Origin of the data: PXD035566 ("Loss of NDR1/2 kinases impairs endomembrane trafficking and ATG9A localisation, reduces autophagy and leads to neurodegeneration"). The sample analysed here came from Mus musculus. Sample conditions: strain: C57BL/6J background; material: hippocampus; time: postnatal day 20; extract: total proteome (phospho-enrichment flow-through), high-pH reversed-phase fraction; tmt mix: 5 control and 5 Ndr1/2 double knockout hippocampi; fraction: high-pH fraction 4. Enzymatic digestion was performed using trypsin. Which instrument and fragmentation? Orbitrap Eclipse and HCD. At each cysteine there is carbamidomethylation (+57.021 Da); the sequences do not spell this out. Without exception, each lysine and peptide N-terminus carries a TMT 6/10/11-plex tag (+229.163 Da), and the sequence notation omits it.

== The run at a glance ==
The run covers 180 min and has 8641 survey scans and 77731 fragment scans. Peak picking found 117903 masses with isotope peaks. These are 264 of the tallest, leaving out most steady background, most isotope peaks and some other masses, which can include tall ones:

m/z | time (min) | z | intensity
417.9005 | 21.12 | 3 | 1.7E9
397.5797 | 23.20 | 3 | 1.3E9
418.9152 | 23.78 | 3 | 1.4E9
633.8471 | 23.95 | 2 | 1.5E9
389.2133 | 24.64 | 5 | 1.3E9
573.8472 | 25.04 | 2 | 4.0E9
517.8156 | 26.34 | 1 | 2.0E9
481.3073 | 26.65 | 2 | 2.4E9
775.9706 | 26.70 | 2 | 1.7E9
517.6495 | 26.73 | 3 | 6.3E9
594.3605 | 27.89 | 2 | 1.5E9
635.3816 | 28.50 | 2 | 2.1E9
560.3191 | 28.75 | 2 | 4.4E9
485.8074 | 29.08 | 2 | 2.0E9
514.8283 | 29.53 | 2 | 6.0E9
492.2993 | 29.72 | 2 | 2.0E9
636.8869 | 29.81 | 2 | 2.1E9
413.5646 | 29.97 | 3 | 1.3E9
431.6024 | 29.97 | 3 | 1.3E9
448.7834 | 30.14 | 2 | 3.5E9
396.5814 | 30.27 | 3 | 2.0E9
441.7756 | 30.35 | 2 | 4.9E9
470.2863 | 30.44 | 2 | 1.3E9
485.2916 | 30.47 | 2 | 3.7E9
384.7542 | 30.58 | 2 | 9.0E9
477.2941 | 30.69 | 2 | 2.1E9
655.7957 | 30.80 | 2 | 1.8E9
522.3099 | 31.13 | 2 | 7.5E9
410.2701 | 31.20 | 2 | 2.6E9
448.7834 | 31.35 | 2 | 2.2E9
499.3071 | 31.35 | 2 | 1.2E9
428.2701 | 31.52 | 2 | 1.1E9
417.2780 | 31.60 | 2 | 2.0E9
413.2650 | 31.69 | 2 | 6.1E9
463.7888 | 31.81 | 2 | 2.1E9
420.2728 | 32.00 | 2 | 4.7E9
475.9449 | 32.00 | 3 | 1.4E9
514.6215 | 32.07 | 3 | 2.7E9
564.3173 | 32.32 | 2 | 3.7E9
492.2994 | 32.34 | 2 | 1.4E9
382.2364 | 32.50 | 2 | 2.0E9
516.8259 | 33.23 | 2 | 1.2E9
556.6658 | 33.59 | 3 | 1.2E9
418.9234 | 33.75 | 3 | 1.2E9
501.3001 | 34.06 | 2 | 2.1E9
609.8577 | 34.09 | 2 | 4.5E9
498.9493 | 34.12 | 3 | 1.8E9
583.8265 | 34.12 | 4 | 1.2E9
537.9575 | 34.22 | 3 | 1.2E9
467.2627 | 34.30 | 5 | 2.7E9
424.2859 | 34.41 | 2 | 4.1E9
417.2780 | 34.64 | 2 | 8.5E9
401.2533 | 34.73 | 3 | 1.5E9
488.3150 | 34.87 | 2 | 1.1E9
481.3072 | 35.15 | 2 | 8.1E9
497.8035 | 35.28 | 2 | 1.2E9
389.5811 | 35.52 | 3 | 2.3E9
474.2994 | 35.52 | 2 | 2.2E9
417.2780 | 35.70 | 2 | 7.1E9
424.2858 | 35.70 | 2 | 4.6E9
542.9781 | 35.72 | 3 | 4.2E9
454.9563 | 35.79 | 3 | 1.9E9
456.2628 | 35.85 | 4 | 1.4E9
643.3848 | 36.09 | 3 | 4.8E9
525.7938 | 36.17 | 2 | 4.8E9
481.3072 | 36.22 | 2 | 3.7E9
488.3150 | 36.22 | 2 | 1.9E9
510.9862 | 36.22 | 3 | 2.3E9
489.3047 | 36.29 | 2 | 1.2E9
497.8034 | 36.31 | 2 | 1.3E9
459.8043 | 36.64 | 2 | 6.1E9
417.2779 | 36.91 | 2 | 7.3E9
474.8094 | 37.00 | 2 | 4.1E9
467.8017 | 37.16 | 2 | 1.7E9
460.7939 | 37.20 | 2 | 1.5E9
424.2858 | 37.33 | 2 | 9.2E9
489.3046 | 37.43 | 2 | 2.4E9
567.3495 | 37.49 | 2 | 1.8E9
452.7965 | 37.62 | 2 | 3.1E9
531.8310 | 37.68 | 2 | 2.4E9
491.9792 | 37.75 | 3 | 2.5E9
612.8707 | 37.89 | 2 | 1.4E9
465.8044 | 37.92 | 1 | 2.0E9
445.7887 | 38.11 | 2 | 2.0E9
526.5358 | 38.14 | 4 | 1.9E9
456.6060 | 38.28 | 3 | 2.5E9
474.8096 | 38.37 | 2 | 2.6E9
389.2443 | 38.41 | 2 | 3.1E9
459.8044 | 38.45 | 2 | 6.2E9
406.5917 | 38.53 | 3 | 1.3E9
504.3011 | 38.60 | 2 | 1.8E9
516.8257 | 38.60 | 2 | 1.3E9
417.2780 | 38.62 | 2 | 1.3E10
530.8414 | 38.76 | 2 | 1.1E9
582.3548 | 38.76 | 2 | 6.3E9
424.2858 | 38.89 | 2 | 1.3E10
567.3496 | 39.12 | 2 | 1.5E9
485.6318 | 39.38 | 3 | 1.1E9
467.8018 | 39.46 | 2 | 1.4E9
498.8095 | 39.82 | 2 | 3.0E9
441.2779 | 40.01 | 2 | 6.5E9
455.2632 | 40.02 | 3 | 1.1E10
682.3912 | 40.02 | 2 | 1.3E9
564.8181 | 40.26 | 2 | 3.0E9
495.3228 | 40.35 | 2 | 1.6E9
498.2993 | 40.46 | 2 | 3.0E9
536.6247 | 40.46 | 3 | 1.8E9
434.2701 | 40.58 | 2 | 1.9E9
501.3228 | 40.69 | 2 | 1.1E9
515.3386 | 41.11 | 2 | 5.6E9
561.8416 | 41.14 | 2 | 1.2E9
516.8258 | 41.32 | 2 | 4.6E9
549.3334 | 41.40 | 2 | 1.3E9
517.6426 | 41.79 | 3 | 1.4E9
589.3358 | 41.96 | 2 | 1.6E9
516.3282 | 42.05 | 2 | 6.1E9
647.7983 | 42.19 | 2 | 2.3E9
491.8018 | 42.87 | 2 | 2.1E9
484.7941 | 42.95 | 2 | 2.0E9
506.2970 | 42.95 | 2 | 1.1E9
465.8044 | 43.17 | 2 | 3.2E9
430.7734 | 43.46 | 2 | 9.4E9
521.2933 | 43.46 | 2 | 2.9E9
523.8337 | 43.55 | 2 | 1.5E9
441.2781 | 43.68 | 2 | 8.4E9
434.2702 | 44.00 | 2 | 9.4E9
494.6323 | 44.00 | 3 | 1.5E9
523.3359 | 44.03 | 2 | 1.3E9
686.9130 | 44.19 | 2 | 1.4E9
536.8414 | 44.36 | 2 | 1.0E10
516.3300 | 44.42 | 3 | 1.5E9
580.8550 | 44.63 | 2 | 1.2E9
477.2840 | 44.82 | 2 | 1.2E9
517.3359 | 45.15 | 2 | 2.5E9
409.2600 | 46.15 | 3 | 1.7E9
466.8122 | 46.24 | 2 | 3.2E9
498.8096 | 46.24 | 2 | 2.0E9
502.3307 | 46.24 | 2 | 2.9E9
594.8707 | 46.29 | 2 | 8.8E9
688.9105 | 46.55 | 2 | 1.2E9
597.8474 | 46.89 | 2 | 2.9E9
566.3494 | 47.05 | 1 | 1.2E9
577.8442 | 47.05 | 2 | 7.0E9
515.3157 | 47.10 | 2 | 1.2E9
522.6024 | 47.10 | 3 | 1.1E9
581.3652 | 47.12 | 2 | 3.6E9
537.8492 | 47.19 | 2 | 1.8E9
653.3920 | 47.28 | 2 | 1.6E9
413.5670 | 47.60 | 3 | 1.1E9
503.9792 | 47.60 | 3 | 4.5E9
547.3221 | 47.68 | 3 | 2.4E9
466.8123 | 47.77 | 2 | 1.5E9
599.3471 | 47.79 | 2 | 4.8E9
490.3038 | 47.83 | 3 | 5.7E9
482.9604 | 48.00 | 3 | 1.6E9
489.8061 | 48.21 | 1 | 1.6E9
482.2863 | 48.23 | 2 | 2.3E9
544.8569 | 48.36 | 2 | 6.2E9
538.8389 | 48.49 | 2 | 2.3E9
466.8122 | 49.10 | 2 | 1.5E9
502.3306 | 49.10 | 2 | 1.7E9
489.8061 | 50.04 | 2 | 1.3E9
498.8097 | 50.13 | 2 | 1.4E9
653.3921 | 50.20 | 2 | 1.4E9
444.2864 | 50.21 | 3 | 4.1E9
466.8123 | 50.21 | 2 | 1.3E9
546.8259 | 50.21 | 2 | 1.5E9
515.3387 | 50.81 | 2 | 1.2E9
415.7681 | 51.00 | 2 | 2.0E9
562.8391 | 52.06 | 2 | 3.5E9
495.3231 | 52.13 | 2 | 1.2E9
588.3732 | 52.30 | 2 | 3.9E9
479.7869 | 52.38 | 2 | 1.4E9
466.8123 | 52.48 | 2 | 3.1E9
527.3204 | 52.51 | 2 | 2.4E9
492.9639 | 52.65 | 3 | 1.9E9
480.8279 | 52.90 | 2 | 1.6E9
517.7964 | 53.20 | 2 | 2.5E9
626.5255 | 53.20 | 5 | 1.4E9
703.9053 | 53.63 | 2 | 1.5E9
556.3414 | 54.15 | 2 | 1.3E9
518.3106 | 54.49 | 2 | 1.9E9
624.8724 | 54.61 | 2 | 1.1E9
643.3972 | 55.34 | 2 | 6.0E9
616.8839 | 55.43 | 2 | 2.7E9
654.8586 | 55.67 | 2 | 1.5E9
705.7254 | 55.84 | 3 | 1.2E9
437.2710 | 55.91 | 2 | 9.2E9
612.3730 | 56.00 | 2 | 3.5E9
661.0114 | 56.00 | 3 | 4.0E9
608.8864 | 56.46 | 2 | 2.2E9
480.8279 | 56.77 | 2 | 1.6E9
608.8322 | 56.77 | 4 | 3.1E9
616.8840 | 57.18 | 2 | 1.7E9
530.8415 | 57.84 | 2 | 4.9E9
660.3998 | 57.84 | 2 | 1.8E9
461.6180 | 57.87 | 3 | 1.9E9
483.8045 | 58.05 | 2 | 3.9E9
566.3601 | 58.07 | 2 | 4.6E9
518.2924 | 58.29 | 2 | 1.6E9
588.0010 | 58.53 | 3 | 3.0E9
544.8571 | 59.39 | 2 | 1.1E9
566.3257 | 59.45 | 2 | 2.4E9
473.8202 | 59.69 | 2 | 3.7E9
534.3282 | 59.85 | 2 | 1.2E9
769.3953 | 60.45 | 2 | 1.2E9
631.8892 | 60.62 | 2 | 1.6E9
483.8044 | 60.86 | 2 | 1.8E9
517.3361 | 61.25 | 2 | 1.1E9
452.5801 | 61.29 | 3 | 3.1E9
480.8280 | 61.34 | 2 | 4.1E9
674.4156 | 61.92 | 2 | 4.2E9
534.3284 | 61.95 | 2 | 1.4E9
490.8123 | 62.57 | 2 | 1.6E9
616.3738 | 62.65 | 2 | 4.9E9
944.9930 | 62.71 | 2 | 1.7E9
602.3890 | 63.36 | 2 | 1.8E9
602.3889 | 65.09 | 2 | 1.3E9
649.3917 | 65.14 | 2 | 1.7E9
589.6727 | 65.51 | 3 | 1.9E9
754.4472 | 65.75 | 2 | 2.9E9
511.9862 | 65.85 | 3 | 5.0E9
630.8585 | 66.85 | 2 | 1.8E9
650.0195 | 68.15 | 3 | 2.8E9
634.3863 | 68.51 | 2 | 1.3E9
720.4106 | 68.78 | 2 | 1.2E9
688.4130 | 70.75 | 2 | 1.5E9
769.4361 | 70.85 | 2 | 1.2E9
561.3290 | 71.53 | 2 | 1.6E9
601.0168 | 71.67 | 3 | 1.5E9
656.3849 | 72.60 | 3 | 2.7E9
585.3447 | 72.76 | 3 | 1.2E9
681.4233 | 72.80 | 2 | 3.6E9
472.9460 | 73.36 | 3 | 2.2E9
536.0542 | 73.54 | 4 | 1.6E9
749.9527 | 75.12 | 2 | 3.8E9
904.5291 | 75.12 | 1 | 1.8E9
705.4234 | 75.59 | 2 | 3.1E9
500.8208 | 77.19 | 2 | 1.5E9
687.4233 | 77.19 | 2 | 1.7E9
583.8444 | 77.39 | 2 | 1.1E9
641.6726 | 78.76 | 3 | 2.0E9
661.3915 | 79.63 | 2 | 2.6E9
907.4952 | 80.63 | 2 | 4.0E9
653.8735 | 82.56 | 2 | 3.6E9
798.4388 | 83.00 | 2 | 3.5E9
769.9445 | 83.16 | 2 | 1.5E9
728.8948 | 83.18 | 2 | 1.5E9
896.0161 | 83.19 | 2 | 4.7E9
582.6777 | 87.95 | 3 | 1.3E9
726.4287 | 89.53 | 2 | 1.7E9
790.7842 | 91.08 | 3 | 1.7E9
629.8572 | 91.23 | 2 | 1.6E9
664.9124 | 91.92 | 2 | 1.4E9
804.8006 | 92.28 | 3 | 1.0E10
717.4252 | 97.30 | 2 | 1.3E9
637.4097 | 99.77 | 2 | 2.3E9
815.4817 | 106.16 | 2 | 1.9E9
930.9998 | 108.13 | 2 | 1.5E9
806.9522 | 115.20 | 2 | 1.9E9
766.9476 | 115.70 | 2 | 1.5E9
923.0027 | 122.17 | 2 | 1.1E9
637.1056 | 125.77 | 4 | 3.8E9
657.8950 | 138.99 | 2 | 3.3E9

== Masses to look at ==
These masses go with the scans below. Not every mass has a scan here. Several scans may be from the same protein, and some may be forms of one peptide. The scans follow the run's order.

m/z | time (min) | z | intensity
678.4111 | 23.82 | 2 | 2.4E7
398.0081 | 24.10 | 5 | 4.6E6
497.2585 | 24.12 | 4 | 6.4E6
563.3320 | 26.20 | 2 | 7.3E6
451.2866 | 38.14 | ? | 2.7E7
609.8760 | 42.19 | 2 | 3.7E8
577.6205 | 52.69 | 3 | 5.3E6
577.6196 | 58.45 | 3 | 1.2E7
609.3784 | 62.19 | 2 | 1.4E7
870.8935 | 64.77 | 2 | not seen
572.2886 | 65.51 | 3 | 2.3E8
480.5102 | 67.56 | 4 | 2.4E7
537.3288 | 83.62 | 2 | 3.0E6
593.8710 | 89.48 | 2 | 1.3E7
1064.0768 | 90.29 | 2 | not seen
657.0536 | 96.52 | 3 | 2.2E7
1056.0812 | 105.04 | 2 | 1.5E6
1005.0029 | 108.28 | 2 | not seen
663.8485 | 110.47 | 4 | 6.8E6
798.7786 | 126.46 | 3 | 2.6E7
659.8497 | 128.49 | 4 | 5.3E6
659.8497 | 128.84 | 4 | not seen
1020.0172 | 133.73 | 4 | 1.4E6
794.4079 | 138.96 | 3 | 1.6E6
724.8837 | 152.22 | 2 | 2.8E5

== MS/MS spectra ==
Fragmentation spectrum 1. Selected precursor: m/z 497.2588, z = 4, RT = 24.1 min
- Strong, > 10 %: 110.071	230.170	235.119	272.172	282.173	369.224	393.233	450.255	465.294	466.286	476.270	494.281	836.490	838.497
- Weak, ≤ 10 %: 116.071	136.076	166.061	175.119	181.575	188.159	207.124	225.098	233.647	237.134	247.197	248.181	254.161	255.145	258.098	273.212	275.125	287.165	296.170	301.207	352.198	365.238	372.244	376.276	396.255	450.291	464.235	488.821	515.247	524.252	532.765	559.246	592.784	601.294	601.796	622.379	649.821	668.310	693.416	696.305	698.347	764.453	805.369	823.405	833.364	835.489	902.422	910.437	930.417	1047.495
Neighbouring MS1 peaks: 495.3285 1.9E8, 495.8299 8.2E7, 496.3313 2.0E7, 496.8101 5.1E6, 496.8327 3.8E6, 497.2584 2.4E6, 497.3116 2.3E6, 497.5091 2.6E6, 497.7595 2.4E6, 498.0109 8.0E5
Interpreted peaks: 494.281 [b2], 230.170 [whole tag], 369.224 [y3], 393.233 [b1], 110.071 [imm H], 235.119 [int PH], 476.270 [b2-H2O], 466.286 [a2], 272.172 [y2], 649.821 [y11++], 365.238 [a1], 254.161 [y2-H2O], 910.437 [y8-NH3], 532.765 [y9++], 601.796 [y10++ isotope], 601.294 [y10++], 275.125 [int HH], 1047.495 [y9-NH3], 207.124 [int PH-CO], 352.198 [y3-NH3], 225.098 [int HS], 255.145 [y2-NH3], 464.235 [y8++], 592.784 [y10-NH3++], 524.252 [y9-NH3++], 823.405 [y7-NH3], 116.071 [y1], 136.076 [imm Y], 698.347 [y12++]
Leading candidate: YTPPPHHSGREEPRP (prob. 0.99)
Protein: NADH dehydrogenase [ubiquinone] iron-sulfur protein 5 (Ndufs5, Q99LY9)

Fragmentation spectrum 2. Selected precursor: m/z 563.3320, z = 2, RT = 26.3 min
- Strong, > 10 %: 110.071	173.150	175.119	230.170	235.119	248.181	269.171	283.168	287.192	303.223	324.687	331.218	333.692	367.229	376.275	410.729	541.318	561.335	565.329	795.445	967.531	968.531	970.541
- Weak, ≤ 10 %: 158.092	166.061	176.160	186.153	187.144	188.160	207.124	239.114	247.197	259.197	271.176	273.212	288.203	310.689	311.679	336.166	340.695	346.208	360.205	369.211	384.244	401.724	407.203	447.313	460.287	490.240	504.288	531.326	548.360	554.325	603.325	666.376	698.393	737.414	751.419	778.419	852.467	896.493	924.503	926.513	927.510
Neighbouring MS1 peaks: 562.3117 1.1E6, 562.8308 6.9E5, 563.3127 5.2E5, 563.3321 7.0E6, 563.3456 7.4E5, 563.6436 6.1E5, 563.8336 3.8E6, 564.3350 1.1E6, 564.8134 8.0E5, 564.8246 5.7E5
Interpreted peaks: 230.170 [whole tag], 795.445 [y7], 175.119 [y1], 235.119 [int PH], 331.218 [b1], 303.223 [a1], 110.071 [imm H], 324.687 [b4-H2O++], 333.692 [b4++], 561.335 [y5], 410.729 [b6-H2O++], 565.329 [b3], 778.419 [y7-NH3], 207.124 [int PH-CO], 698.393 [y6], 460.287 [y4], 158.092 [y1-NH3], 336.166 [int PHT], 360.205 [b5-H2O++], 369.211 [b5++], 554.325 [prec-H2O++], 288.203 [y2], 239.114 [int HT], 271.176 [y2-NH3], 666.376 [b4], 737.414 [b5], 407.203 [int PHTA], 340.695 [y6-H2O++]
Leading candidate: TPHTATLR (prob. 0.99)
Protein: Glycine--tRNA ligase (Gars1, Q9CZD3)

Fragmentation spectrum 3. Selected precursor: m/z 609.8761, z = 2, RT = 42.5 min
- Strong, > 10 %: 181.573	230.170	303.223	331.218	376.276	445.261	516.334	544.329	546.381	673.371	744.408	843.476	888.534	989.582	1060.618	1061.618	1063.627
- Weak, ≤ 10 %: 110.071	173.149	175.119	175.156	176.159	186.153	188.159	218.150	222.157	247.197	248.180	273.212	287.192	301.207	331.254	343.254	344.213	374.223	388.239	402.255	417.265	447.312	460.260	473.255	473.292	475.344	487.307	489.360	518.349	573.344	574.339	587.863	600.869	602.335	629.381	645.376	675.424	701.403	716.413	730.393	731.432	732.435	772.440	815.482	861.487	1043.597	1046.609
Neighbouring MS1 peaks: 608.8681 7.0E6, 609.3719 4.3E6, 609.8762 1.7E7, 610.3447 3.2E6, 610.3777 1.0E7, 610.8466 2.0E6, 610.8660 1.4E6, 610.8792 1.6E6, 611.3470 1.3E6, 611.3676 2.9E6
Interpreted peaks: 230.170 [whole tag], 376.276 [y1], 673.371 [b5], 744.408 [b6], 331.218 [b1], 445.261 [b3], 546.381 [y3], 843.476 [b7], 516.334 [a4], 544.329 [b4], 888.534 [y7], 303.223 [a1], 475.344 [y2], 675.424 [y4], 645.376 [a5], 388.239 [b2], 716.413 [a6], 815.482 [a7], 600.869 [prec-H2O++], 417.265 [a3]
Leading candidate: TGGVEAVK (prob. 0.99)
Protein: Actin nucleation-promoting factor WASL (Wasl, Q91YD9)

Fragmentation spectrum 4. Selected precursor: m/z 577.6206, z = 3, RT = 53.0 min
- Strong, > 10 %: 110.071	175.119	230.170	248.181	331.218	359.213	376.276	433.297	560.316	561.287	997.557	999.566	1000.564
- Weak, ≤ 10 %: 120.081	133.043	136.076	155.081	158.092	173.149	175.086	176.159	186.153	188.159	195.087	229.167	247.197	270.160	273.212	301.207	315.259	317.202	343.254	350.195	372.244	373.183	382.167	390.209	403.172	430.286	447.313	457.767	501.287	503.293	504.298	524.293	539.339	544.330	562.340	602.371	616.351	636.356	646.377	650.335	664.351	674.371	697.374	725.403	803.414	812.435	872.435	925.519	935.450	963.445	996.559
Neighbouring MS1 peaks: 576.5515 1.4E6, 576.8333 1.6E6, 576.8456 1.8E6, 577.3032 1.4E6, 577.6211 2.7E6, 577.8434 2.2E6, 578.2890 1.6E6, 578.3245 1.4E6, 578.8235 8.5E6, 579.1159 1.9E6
Interpreted peaks: 230.170 [whole tag], 110.071 [imm H], 359.213 [b1], 560.316 [y6], 561.287 [b2], 175.119 [y1], 331.218 [a1], 803.414 [b4], 674.371 [b3], 697.374 [y7], 158.092 [y1-NH3], 390.209 [y4], 133.043 [imm C(cam)], 963.445 [b5], 935.450 [a5], 646.377 [a3], 503.293 [y5], 373.183 [y4-NH3]
Leading candidate: EW[+15.9949]IECAHGIGGTR (prob. 0.90)
Protein: NADH dehydrogenase [ubiquinone] iron-sulfur protein 5 (Ndufs5, Q99LY9)

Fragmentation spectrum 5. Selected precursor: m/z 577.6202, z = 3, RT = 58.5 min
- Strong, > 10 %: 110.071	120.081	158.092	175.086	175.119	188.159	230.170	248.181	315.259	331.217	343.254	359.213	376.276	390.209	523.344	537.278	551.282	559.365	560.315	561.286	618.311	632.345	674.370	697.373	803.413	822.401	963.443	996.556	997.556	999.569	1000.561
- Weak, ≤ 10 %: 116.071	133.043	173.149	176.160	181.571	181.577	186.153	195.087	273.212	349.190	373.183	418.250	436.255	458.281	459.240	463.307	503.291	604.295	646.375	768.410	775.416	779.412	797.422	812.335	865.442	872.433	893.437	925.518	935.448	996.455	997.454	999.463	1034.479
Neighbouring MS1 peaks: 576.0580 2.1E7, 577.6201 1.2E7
The same precursor as scan 4, but 5 min later. Recurring here: scan 4's b3, b4, b5, y1, y4, y5, y6 and y7.
Interpreted peaks: 230.170 [whole tag], 110.071 [imm H], 560.315 [y6], 561.286 [b2], 175.119 [y1], 359.213 [b1], 803.413 [b4], 674.370 [b3], 390.209 [y4], 697.373 [y7], 331.217 [a1], 963.443 [b5], 158.092 [y1-NH3], 935.448 [a5], 133.043 [imm C(cam)], 503.291 [y5], 349.190 [y7++], 646.375 [a3], 373.183 [y4-NH3], 775.416 [a4], 1034.479 [b6], 768.410 [y8]
Leading candidate: EW[+15.9949]IECAHGIGGTR (prob. 0.90)
Protein: NADH dehydrogenase [ubiquinone] iron-sulfur protein 5 (Ndufs5, Q99LY9)

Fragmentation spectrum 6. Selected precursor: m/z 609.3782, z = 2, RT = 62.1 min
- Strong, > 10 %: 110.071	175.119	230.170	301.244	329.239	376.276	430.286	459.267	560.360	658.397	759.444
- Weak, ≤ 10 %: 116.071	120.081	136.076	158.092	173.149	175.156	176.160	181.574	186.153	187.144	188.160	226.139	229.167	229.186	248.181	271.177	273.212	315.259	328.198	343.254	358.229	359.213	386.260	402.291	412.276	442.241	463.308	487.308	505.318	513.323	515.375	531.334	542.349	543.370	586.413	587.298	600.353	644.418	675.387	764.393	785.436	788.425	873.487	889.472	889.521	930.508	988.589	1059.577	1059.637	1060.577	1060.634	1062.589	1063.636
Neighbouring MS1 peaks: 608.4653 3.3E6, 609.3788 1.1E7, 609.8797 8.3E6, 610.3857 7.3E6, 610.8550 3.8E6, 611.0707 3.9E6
Interpreted peaks: 230.170 [whole tag], 560.360 [y3], 658.397 [b4], 301.244 [a1], 329.239 [b1], 376.276 [y1], 430.286 [b2], 543.370 [b3], 463.308 [y2], 675.387 [y4], 889.521 [y6], 515.375 [a3], 542.349 [y3-H2O], 402.291 [a2], 412.276 [b2-H2O]
Leading candidate: VTLDPSK (prob. 0.99)
Protein: Isoform 2 of MAP/microtubule affinity-regulating kinase 4 (Mark4, Q8CIP4-2)
Probable co-eluting peptide: VTTLDNGLR (2+, m/z 609.36): 175.119 [y1], 459.267 [y4], 531.334 [b3], 644.418 [b4], 759.444 [b5], 788.425 [y7], 873.487 [b6], 889.472 [y8], 930.508 [b7]

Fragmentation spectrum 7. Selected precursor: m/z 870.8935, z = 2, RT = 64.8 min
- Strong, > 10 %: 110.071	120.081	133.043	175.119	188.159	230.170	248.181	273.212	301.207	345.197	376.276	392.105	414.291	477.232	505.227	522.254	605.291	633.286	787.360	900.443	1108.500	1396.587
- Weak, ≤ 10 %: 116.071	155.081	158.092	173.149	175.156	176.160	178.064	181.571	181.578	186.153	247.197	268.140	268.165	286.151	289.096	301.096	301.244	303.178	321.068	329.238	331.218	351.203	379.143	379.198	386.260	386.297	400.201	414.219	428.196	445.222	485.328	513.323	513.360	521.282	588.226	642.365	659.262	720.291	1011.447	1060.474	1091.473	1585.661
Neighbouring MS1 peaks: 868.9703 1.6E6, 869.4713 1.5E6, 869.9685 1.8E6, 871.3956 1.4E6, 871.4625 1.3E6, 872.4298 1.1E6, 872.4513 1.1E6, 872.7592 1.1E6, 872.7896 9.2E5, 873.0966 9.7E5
Interpreted peaks: 230.170 [whole tag], 345.197 [b1], 633.286 [b3], 120.081 [imm F], 175.119 [y1], 477.232 [a2], 787.360 [b5], 605.291 [a3], 505.227 [b2], 1108.500 [y9], 392.105 [int CCA], 133.043 [imm C(cam)], 1396.587 [y11], 900.443 [b6], 428.196 [int PGLC], 268.165 [int PGL], 286.151 [y2-NH3], 158.092 [y1-NH3], 1091.473 [y9-NH3], 659.262 [int PGLCCA], 303.178 [y2], 1011.447 [y8], 588.226 [int PGLCC], 521.282 [y4], 1060.474 [b7], 379.143 [int CAF]
Leading candidate: DCQPGLCCAFQR (prob. 0.99)
Protein: Dickkopf-related protein 3 (Dkk3, Q9QUN9)

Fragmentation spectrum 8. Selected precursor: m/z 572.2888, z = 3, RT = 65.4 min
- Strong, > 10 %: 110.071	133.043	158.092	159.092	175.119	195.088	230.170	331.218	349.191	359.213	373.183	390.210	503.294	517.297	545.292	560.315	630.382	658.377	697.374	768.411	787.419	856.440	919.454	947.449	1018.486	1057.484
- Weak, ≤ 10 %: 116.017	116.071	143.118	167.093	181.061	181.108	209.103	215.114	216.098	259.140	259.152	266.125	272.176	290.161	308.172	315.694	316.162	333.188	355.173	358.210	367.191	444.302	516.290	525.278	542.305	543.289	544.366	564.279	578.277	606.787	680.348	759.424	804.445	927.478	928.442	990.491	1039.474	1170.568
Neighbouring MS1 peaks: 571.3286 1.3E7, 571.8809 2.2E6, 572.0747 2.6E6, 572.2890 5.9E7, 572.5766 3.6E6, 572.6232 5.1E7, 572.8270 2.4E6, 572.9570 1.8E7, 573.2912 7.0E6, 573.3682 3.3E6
Relative to scan 5, this peptide measures about 15.99 Da lighter. Recurring here: that scan's b1, y1, y4, y5, y6, y7, y7++ and y8. Moved by the same mass: that scan's b2 to 545.292, b3 to 658.377, b4 to 787.419, b5 to 947.449, b6 to 1018.486.
Interpreted peaks: 560.315 [y6], 110.071 [imm H], 545.292 [b2], 787.419 [b4], 658.377 [b3], 359.213 [b1], 947.449 [b5], 697.374 [y7], 390.210 [y4], 919.454 [a5], 1018.486 [b6], 230.170 [whole tag], 503.294 [y5], 349.191 [y7++], 175.119 [y1], 517.297 [a2], 331.218 [a1], 133.043 [imm C(cam)], 195.088 [int HG], 159.092 [imm W], 1057.484 [y10], 768.411 [y8], 373.183 [y4-NH3], 630.382 [a3], 158.092 [y1-NH3], 928.442 [y9], 759.424 [a4], 990.491 [a6], 543.289 [y6-NH3], 606.787 [b8++], 259.140 [y2-NH3], 209.103 [int AH], 316.162 [y3-NH3], 181.108 [int AH-CO], 1170.568 [y11], 680.348 [y7-NH3], 308.172 [int HGI], 578.277 [b7++], 266.125 [int AHG], 333.188 [y3], 167.093 [int HG-CO], 1039.474 [y10-H2O], 216.098 [int GGT], 542.305 [y6-H2O]
Leading candidate: EWIECAHGIGGTR (prob. 0.99)
Protein: NADH dehydrogenase [ubiquinone] iron-sulfur protein 5 (Ndufs5, Q99LY9)

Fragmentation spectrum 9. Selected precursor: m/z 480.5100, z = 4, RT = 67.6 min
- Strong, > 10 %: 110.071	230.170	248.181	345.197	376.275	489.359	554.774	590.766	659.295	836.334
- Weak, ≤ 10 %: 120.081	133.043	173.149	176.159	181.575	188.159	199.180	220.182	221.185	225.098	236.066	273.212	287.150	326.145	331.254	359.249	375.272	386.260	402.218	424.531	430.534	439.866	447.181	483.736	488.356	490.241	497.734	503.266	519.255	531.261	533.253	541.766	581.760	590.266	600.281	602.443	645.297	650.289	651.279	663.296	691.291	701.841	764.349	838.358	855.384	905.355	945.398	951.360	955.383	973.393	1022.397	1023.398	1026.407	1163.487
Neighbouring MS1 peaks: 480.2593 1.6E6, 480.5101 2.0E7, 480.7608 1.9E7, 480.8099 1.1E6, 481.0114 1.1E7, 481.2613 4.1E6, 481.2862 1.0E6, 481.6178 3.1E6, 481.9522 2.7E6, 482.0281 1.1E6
Interpreted peaks: 590.766 [b8++], 489.359 [y2], 376.275 [y1], 345.197 [b1], 110.071 [imm H], 230.170 [whole tag], 659.295 [b9++], 531.261 [b3], 602.443 [y3], 497.734 [b6++], 402.218 [b2], 120.081 [imm F], 691.291 [b4], 650.289 [b9-H2O++], 503.266 [a3], 663.296 [a4], 133.043 [imm C(cam)], 581.760 [b8-H2O++], 838.358 [b5], 439.866 [b9+++], 359.249 [y1-NH3], 533.253 [b7++], 490.241 [int FRAD]
Leading candidate: N[+0.9840]GECFRADHLLK (prob. 0.99)
Protein: Glycine--tRNA ligase (Gars1, Q9CZD3)

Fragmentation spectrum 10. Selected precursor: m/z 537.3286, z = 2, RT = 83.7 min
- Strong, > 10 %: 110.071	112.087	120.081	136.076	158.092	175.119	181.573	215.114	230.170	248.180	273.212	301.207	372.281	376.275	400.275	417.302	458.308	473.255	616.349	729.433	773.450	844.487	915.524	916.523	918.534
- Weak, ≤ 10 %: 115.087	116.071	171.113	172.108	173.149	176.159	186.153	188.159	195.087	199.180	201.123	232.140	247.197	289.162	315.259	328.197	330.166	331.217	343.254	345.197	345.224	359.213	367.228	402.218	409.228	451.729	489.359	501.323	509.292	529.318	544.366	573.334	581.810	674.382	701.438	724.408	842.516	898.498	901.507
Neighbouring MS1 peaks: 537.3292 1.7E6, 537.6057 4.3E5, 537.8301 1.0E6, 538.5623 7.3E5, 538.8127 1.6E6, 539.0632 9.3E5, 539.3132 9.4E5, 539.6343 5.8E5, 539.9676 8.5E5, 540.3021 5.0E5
Interpreted peaks: 616.349 [b4], 230.170 [whole tag], 458.308 [y4], 301.207 [b1], 175.119 [y1], 400.275 [b2], 729.433 [b5], 273.212 [a1], 158.092 [y1-NH3], 372.281 [a2], 215.114 [y2-NH3], 773.450 [y7], 112.087 [imm R-NH3], 674.382 [y6], 501.323 [b3], 842.516 [b6], 328.197 [y3-NH3], 330.166 [int TDL], 232.140 [y2], 573.334 [y5], 201.123 [int VT], 701.438 [a5], 345.224 [y3], 171.113 [int LG]
Leading candidate: AVTDLLGR (prob. 0.99)
Protein: Actin nucleation-promoting factor WASL (Wasl, Q91YD9)

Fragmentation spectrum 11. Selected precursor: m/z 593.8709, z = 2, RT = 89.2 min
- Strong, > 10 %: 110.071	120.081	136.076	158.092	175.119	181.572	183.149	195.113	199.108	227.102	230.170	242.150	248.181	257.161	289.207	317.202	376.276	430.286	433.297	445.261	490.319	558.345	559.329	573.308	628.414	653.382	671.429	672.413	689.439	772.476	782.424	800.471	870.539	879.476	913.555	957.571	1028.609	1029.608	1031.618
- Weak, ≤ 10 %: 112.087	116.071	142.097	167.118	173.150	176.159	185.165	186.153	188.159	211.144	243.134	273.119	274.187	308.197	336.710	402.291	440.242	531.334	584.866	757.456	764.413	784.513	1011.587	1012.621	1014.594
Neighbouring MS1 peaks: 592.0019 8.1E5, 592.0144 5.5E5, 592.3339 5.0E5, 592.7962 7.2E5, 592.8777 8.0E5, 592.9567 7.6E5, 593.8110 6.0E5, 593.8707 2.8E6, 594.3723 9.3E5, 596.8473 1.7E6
Interpreted peaks: 230.170 [whole tag], 175.119 [y1], 559.329 [b3], 800.471 [b5], 672.413 [b4], 317.202 [b1], 628.414 [y5], 913.555 [b6], 158.092 [y1-NH3], 870.539 [y7], 430.286 [b2], 772.476 [a5], 257.161 [y2-NH3], 289.207 [a1], 531.334 [a3], 757.456 [y6], 402.291 [a2], 274.187 [y2], 112.087 [imm R-NH3], 1012.621 [b7], 584.866 [prec-H2O++]
Leading candidate: SIELQLVR (prob. 0.99)
Protein: Vacuolar protein sorting-associated protein 26C (Vps26c, O35075)

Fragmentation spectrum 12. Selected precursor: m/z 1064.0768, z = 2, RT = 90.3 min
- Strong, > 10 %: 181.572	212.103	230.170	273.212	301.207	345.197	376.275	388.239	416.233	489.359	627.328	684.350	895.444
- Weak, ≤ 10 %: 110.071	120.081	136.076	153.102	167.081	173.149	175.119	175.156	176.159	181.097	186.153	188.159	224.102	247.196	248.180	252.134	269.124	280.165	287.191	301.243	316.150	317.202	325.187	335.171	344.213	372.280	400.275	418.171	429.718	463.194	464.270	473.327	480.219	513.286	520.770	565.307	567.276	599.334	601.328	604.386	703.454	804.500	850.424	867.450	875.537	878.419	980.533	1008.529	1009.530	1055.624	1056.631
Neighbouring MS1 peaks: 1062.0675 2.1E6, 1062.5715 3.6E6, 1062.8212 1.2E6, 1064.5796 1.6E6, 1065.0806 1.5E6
Interpreted peaks: 230.170 [whole tag], 345.197 [b1], 489.359 [y2], 376.275 [y1], 416.233 [b2], 388.239 [a2], 895.444 [b7], 627.328 [b4], 212.103 [int PN], 684.350 [b5], 604.386 [y3], 269.124 [int PNG], 599.334 [a4], 317.202 [a1], 1055.624 [y8-CH4SO], 867.450 [a7], 513.286 [b3], 703.454 [y4], 980.533 [a8], 875.537 [y6], 804.500 [y5], 480.219 [int PNGPN], 1009.530 [b8 isotope], 325.187 [int PNL], 878.419 [b7-NH3], 1008.529 [b8], 316.150 [int TVD]
Leading candidate: DAPNGPNLPM[+15.9949]ATVDIK (prob. 0.99)
Protein: Actin nucleation-promoting factor WASL (Wasl, Q91YD9)

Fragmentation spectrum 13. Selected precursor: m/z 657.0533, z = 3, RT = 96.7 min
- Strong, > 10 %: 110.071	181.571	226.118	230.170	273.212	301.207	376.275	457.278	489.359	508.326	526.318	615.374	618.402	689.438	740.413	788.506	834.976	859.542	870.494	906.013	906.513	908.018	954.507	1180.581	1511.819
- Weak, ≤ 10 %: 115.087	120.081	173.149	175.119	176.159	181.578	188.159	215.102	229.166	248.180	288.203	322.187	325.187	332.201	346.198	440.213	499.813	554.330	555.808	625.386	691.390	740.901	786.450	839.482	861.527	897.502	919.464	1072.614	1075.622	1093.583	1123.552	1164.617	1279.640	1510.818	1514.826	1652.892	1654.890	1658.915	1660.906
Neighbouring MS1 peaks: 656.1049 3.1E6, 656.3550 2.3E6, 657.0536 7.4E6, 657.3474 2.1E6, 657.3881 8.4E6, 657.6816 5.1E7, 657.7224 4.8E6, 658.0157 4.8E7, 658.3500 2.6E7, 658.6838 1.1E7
Interpreted peaks: 230.170 [whole tag], 301.207 [b1], 834.976 [y13++], 273.212 [a1], 740.413 [b5], 615.374 [y9++], 376.275 [y1], 508.326 [y7++], 689.438 [y4], 489.359 [y2], 526.318 [b3], 226.118 [int PQ], 618.402 [y3], 954.507 [b7], 859.542 [y6], 788.506 [y5], 740.901 [b12++], 555.808 [b8++], 440.213 [int PQVD], 625.386 [b4], 499.813 [y7-NH3++], 325.187 [int PQV], 1164.617 [b9-NH3], 215.102 [int VD], 839.482 [b6], 1093.583 [b8-NH3], 786.450 [y12++]
Leading candidate: APQVDVDRAVAELK (prob. 0.99)
Protein: Glycine--tRNA ligase (Gars1, Q9CZD3)
Probable co-eluting peptide: EVPHVGGFGCTLAELR (3+, m/z 657.68): 175.119 [y1], 288.203 [y2], 919.464 [y8], 1123.552 [y10], 1180.581 [y11], 1279.640 [y12]

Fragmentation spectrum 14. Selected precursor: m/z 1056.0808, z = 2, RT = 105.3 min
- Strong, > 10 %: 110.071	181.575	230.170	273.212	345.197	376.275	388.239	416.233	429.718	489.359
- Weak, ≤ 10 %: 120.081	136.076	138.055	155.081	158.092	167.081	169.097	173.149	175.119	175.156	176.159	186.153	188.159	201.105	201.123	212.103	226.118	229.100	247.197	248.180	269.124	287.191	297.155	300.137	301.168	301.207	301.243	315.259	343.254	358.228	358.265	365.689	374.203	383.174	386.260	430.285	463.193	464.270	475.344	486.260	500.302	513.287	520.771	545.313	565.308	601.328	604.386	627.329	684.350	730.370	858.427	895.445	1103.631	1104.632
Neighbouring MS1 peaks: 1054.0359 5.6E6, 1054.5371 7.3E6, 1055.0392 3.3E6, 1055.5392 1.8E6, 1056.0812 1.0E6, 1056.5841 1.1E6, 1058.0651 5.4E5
Compared with scan 12, the neutral mass is about 15.99 Da lighter. The peaks in common include scan 12's b2, b3, b4, b5, b7, y1, y2 and y3.
Interpreted peaks: 230.170 [whole tag], 345.197 [b1], 376.275 [y1], 489.359 [y2], 416.233 [b2], 388.239 [a2], 895.445 [b7], 627.329 [b4], 684.350 [b5], 269.124 [int PNG], 300.137 [int PMA], 604.386 [y3], 358.265 [y1-H2O], 1103.631 [y8], 513.287 [b3]
Leading candidate: DAPNGPNLPMATVDIK (prob. 0.99)
Protein: Actin nucleation-promoting factor WASL (Wasl, Q91YD9)

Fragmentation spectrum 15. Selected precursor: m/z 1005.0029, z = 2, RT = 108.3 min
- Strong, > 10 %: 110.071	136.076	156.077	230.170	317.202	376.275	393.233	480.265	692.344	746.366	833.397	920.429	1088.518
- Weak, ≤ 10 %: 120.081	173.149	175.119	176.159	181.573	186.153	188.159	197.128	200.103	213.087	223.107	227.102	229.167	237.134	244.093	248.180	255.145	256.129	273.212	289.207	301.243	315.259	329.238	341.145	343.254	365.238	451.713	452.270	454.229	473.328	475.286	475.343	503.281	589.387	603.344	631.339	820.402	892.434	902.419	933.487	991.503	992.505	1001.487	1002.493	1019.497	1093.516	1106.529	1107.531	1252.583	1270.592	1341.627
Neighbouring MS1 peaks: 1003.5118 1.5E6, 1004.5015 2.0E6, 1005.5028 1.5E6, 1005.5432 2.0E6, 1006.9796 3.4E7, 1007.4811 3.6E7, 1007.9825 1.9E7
Interpreted peaks: nothing assigned
Leading candidate: none found

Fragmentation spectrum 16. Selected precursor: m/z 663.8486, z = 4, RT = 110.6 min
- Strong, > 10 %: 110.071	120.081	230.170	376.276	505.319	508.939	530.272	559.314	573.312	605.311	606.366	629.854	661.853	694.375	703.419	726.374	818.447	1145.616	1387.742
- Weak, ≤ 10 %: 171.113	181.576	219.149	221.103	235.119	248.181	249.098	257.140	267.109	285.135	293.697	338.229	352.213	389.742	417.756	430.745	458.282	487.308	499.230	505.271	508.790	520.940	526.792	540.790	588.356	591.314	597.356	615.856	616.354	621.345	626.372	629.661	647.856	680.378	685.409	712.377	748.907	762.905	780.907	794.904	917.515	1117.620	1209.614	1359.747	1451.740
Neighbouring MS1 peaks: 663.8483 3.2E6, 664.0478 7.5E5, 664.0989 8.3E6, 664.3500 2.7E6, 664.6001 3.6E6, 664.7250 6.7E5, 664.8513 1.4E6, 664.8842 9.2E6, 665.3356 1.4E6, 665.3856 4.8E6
Interpreted peaks: 703.419 [y4], 110.071 [imm H], 726.374 [b10++], 605.311 [b8++], 120.081 [imm F], 376.276 [y1], 230.170 [whole tag], 606.366 [y3], 505.319 [y2], 661.853 [b9++], 818.447 [y5], 1145.616 [b8-CH4SO], 530.272 [b11+++], 1387.742 [b10-CH4SO], 1209.614 [b8], 917.515 [y6], 1451.740 [b10], 267.109 [int EH], 540.790 [b7++], 685.409 [y4-H2O], 352.213 [y4++], 794.904 [b11++], 499.230 [int HFVD], 487.308 [y2-H2O], 505.271 [b6++], 257.140 [int HF-CO], 249.098 [int EH-H2O], 285.135 [int HF], 597.356 [b3-NH3], 588.356 [y3-H2O]
Leading candidate: VREFTM[+15.9949]AEIEHFVDPTEK (prob. 0.99)
Protein: Glycine--tRNA ligase (Gars1, Q9CZD3)

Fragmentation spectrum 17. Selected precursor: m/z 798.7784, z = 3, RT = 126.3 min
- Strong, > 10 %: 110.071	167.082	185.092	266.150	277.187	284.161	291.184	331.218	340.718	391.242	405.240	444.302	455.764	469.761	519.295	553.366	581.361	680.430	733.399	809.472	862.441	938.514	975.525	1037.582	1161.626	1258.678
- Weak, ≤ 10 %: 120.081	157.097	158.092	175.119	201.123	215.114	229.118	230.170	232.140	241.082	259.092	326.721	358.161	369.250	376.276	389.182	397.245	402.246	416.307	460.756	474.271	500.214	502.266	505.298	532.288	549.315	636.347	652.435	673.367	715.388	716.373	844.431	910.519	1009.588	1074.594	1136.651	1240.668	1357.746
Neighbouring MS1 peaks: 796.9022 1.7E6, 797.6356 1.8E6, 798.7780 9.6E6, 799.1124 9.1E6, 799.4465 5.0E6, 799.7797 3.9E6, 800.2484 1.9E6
Interpreted peaks: 469.761 [b6++], 581.361 [b3], 291.184 [b3++], 405.240 [b5++], 1258.678 [y12], 733.399 [y7], 444.302 [b2], 938.514 [b6], 340.718 [b4++], 110.071 [imm H], 975.525 [y9], 680.430 [b4], 809.472 [b5], 185.092 [int PS], 553.366 [a3], 284.161 [int VPS], 266.150 [int VPS-H2O], 1037.582 [b7], 862.441 [y8], 167.082 [int PS-H2O], 331.218 [b1], 519.295 [b7++], 1161.626 [y11], 716.373 [y7-NH3], 230.170 [whole tag], 358.161 [int VEE], 229.118 [int VE], 1074.594 [y10], 175.119 [y1], 259.092 [int EE], 1240.668 [y12-H2O], 910.519 [a6], 157.097 [int PS-CO], 416.307 [a2], 389.182 [int PSFG], 402.246 [y4], 1009.588 [a7], 1136.651 [b8], 1357.746 [y13], 549.315 [y5], 844.431 [y8-H2O], 652.435 [a4], 636.347 [y6], 715.388 [y7-H2O], 201.123 [int VE-CO], 502.266 [int PSFGL], 460.756 [b6-H2O++], 397.245 [int PSVI], 120.081 [imm F], 241.082 [int EE-H2O], 232.140 [y2], 215.114 [y2-NH3], 532.288 [y5-NH3], 158.092 [y1-NH3]
Leading candidate: TLHVEEVVPSVIEPSFGLGR (prob. 0.99)
Protein: Glycine--tRNA ligase (Gars1, Q9CZD3)

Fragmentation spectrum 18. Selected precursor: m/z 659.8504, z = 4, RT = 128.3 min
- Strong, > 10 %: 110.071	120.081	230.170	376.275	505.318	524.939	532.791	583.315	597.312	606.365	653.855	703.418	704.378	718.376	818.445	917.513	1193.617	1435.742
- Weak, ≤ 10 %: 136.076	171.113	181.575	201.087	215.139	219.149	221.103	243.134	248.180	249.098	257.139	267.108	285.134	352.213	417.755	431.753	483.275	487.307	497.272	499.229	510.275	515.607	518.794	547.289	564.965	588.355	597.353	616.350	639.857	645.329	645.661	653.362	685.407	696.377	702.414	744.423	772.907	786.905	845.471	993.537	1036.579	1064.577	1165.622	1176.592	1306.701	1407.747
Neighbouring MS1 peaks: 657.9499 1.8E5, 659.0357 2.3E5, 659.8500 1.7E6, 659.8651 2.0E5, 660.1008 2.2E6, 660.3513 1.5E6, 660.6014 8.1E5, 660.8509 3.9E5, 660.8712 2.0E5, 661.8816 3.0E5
Against scan 16, the neutral mass is about 15.99 Da lighter. The peaks in common include that scan's y1, y2, y3, y4, y4++, y5 and y6. Shifted by that mass, divided by the ion's charge: that scan's b6++ to 497.272, b7++ to 532.791, b8 to 1193.617, b8++ to 597.312, b9++ to 653.855.
Interpreted peaks: 110.071 [imm H], 597.312 [b8++], 718.376 [b10++], 703.418 [y4], 653.855 [b9++], 120.081 [imm F], 1193.617 [b8], 376.275 [y1], 230.170 [whole tag], 606.365 [y3], 524.939 [b11+++], 505.318 [y2], 818.445 [y5], 532.791 [b7++], 1435.742 [b10], 917.513 [y6], 1407.747 [a10], 1064.577 [b7], 1165.622 [a8], 267.108 [int EH], 786.905 [b11++], 497.272 [b6++], 249.098 [int EH-H2O], 257.139 [int HF-CO], 685.407 [y4-H2O], 285.134 [int HF], 352.213 [y4++], 1176.592 [b8-NH3], 845.471 [b5-NH3], 499.229 [int HFVD], 1306.701 [b9], 645.661 [b14+++ isotope], 597.353 [b3-NH3], 487.307 [y2-H2O], 744.423 [b4-NH3], 243.134 [int EI], 588.355 [y3-H2O], 993.537 [b6], 1036.579 [a7], 645.329 [b14+++], 201.087 [int AE], 215.139 [int EI-CO], 431.753 [b5++]
Leading candidate: VREFTMAEIEHFVDPTEK (prob. 0.99)
Protein: Glycine--tRNA ligase (Gars1, Q9CZD3)

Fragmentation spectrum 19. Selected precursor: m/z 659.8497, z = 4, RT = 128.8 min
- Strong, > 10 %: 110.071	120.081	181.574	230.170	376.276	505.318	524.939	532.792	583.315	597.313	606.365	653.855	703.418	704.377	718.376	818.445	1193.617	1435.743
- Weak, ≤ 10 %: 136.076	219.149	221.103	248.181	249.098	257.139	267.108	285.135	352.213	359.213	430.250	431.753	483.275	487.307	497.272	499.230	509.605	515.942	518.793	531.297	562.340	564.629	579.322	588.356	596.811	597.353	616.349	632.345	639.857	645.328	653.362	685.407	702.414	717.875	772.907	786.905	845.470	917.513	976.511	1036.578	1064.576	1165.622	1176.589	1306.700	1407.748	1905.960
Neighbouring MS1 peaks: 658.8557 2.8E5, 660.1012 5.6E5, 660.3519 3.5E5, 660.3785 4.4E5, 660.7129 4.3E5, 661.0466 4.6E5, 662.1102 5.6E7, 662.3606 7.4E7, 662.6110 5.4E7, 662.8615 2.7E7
The same precursor as scan 18. Recurring here: scan 18's b14+++, y1, y2, y3, y4, y4++, y5 and y6.
Interpreted peaks: 597.313 [b8++], 718.376 [b10++], 110.071 [imm H], 703.418 [y4], 653.855 [b9++], 1193.617 [b8], 230.170 [whole tag], 376.276 [y1], 120.081 [imm F], 524.939 [b11+++], 505.318 [y2], 606.365 [y3], 1435.743 [b10], 532.792 [b7++], 818.445 [y5], 917.513 [y6], 1407.748 [a10], 497.272 [b6++], 786.905 [b11++], 267.108 [int EH], 1165.622 [a8], 1064.576 [b7], 1306.700 [b9], 685.407 [y4-H2O], 285.135 [int HF], 645.328 [b14+++], 249.098 [int EH-H2O], 352.213 [y4++], 597.353 [b3-NH3], 257.139 [int HF-CO], 1176.589 [b8-NH3], 431.753 [b5++], 845.470 [b5-NH3], 1036.578 [a7], 487.307 [y2-H2O], 499.230 [int HFVD], 588.356 [y3-H2O], 976.511 [b6-NH3]
Leading candidate: VREFTMAEIEHFVDPTEK (prob. 0.99)
Protein: Glycine--tRNA ligase (Gars1, Q9CZD3)

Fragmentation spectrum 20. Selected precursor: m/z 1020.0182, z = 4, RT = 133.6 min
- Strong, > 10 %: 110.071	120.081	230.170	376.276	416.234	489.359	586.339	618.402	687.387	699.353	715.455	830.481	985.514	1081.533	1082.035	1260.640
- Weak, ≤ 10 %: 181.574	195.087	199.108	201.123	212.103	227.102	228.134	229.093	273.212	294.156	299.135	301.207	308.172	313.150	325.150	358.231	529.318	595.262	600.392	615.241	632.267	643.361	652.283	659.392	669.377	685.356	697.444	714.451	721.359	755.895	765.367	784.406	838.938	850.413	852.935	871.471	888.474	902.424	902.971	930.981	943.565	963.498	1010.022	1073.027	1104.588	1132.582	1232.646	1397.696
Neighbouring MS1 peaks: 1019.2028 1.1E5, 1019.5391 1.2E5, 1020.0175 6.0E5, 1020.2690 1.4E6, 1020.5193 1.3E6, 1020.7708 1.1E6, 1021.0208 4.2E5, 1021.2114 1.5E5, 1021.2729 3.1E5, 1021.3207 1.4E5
Interpreted peaks: 715.455 [y4], 376.276 [y1], 230.170 [whole tag], 687.387 [b5], 416.234 [b2], 489.359 [y2], 110.071 [imm H], 1260.640 [b10], 1082.035 [b18++ isotope], 830.481 [y5], 586.339 [b4], 985.514 [b8], 699.353 [b11++], 1081.533 [b18++], 120.081 [imm F], 618.402 [y3], 529.318 [b3], 1132.582 [b9], 659.392 [a5], 852.935 [b14++], 212.103 [int PN], 1397.696 [b11], 227.102 [int PE], 195.087 [int GH], 784.406 [b13++], 669.377 [b5-H2O], 632.267 [int PNTGFD], 301.207 [b1], 755.895 [b12++], 199.108 [int TP], 308.172 [int HIG], 871.471 [b7], 358.231 [y4++], 930.981 [b16++], 1073.027 [b18-NH3++], 721.359 [b18+++], 313.150 [int PNT], 600.392 [y3-H2O], 229.093 [int NN], 228.134 [int LN], 294.156 [int GHV], 299.135 [int PSN], 943.565 [y6], 1104.588 [a9], 273.212 [a1], 1232.646 [a10], 697.444 [y4-H2O]
Leading candidate: ADIGTPSNFQHIGHVGWDPNTGFDLNNLDPELK (prob. 0.99)
Protein: Actin nucleation-promoting factor WASL (Wasl, Q91YD9)

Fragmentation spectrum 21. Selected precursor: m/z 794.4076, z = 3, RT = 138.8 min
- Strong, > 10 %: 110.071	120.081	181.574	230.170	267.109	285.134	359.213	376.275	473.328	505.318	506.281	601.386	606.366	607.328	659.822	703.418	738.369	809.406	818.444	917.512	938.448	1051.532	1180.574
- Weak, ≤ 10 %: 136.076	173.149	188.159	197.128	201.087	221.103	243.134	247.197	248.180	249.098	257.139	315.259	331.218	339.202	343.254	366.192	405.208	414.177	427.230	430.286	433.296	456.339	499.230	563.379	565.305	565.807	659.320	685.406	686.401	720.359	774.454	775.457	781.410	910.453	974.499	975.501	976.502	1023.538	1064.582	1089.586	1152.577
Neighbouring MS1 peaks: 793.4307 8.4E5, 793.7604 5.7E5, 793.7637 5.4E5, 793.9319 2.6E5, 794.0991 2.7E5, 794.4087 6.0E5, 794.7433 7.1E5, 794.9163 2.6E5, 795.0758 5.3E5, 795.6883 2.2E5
Relative to scan 19, the neutral mass is about 255.17 Da lighter. Recurring here: scan 19's y1, y2, y3, y4, y5 and y6. Shifted by that mass, divided by the ion's charge: that scan's b7 to 809.406 (b5 here), b8 to 938.448 (b6 here), b9 to 1051.532 (b7 here), b10 to 1180.574 (b8 here), b11++ to 659.320 (b9++ here).
Interpreted peaks: 703.418 [y4], 110.071 [imm H], 938.448 [b6], 230.170 [whole tag], 376.275 [y1], 1180.574 [b8], 809.406 [b5], 738.369 [b4], 1051.532 [b7], 607.328 [b3], 818.444 [y5], 120.081 [imm F], 359.213 [b1], 285.134 [int HF], 505.318 [y2], 917.512 [y6], 606.366 [y3], 506.281 [b2], 267.109 [int EH], 257.139 [int HF-CO], 910.453 [a6], 249.098 [int EH-H2O], 659.320 [b9++], 1064.582 [y7], 331.218 [a1], 499.230 [int HFVD], 201.087 [int AE], 685.406 [y4-H2O], 414.177 [int EHF], 1023.538 [a7], 1152.577 [a8], 720.359 [b4-H2O], 243.134 [int EI], 781.410 [a5]
Leading candidate: EFTMAEIEHFVDPTEK (prob. 0.99)
Protein: Glycine--tRNA ligase (Gars1, Q9CZD3)

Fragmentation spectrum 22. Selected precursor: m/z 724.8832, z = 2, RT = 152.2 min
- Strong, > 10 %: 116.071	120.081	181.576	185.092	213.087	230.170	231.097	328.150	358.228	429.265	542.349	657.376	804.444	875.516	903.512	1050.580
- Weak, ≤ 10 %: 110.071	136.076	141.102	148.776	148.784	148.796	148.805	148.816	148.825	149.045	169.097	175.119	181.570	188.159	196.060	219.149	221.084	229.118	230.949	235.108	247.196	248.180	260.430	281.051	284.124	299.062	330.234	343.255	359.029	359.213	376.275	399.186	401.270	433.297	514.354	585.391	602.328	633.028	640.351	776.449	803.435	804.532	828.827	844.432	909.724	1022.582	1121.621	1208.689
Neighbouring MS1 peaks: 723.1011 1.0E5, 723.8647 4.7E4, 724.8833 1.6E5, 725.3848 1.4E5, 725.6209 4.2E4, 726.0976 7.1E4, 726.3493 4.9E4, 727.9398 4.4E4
Interpreted peaks: 657.376 [b4], 804.444 [b5], 213.087 [y2-H2O], 903.512 [b6], 120.081 [imm F], 230.170 [whole tag], 116.071 [y1], 358.228 [b1], 429.265 [b2], 231.097 [y2], 328.150 [y3], 1050.580 [b7], 542.349 [b3], 875.516 [a6], 776.449 [a5], 1022.582 [a7], 284.124 [int APD], 330.234 [a1], 141.102 [int AP-CO], 399.186 [y4], 514.354 [a3], 640.351 [b4-NH3], 1121.621 [b8], 169.097 [int AP], 401.270 [a2], 229.118 [int LD]
Leading candidate: QALDFVFAPDP (prob. 0.99)
Protein: Aspartate beta-hydroxylase domain-containing protein 1 (Asphd1, Q2TA57)

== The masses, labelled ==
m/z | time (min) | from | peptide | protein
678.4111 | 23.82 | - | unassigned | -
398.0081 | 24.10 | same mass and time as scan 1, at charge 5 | YTPPPHHSGREEPRP | Ndufs5
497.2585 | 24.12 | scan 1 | YTPPPHHSGREEPRP | Ndufs5
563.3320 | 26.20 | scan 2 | TPHTATLR | Gars1
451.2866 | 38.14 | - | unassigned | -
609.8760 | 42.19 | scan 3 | TGGVEAVK | Wasl
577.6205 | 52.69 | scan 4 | EW[+15.9949]IECAHGIGGTR | Ndufs5
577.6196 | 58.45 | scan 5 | EW[+15.9949]IECAHGIGGTR | Ndufs5
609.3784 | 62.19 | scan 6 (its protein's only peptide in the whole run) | VTLDPSK | Mark4 (rests on one peptide)
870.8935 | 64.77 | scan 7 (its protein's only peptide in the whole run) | DCQPGLCCAFQR | Dkk3 (rests on one peptide)
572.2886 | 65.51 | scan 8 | EWIECAHGIGGTR | Ndufs5
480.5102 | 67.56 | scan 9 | N[+0.9840]GECFRADHLLK | Gars1
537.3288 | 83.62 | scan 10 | AVTDLLGR | Wasl
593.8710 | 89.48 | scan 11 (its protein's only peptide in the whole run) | SIELQLVR | Vps26c (rests on one peptide)
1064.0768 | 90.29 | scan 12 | DAPNGPNLPM[+15.9949]ATVDIK | Wasl
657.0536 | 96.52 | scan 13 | APQVDVDRAVAELK | Gars1
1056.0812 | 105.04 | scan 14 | DAPNGPNLPMATVDIK | Wasl
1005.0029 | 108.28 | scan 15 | unassigned | -
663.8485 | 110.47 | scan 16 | VREFTM[+15.9949]AEIEHFVDPTEK | Gars1
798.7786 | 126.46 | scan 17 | TLHVEEVVPSVIEPSFGLGR | Gars1
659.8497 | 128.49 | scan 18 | VREFTMAEIEHFVDPTEK | Gars1
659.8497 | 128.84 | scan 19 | VREFTMAEIEHFVDPTEK | Gars1
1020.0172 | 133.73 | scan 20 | ADIGTPSNFQHIGHVGWDPNTGFDLNNLDPELK | Wasl
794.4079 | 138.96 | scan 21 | EFTMAEIEHFVDPTEK | Gars1
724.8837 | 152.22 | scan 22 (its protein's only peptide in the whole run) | QALDFVFAPDP | Asphd1 (rests on one peptide)

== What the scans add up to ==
- Scans 1, 4, 5 and 8: 2 peptides of NADH dehydrogenase [ubiquinone] iron-sulfur protein 5 (Ndufs5, Q99LY9). These scans cover residues 39-51 and 92-106 of its 106 residues.
- Scans 2, 9, 13, 16, 17, 18, 19 and 21: 6 peptides of Glycine--tRNA ligase (Gars1, Q9CZD3). These scans cover residues 76-89, 198-209, 333-350, 554-573 and 670-677 of its 729 residues.
- Scans 3, 10, 12, 14 and 20: 4 peptides of Actin nucleation-promoting factor WASL (Wasl, Q91YD9). These scans cover residues 130-137, 147-162, 198-230 and 259-266 of its 501 residues.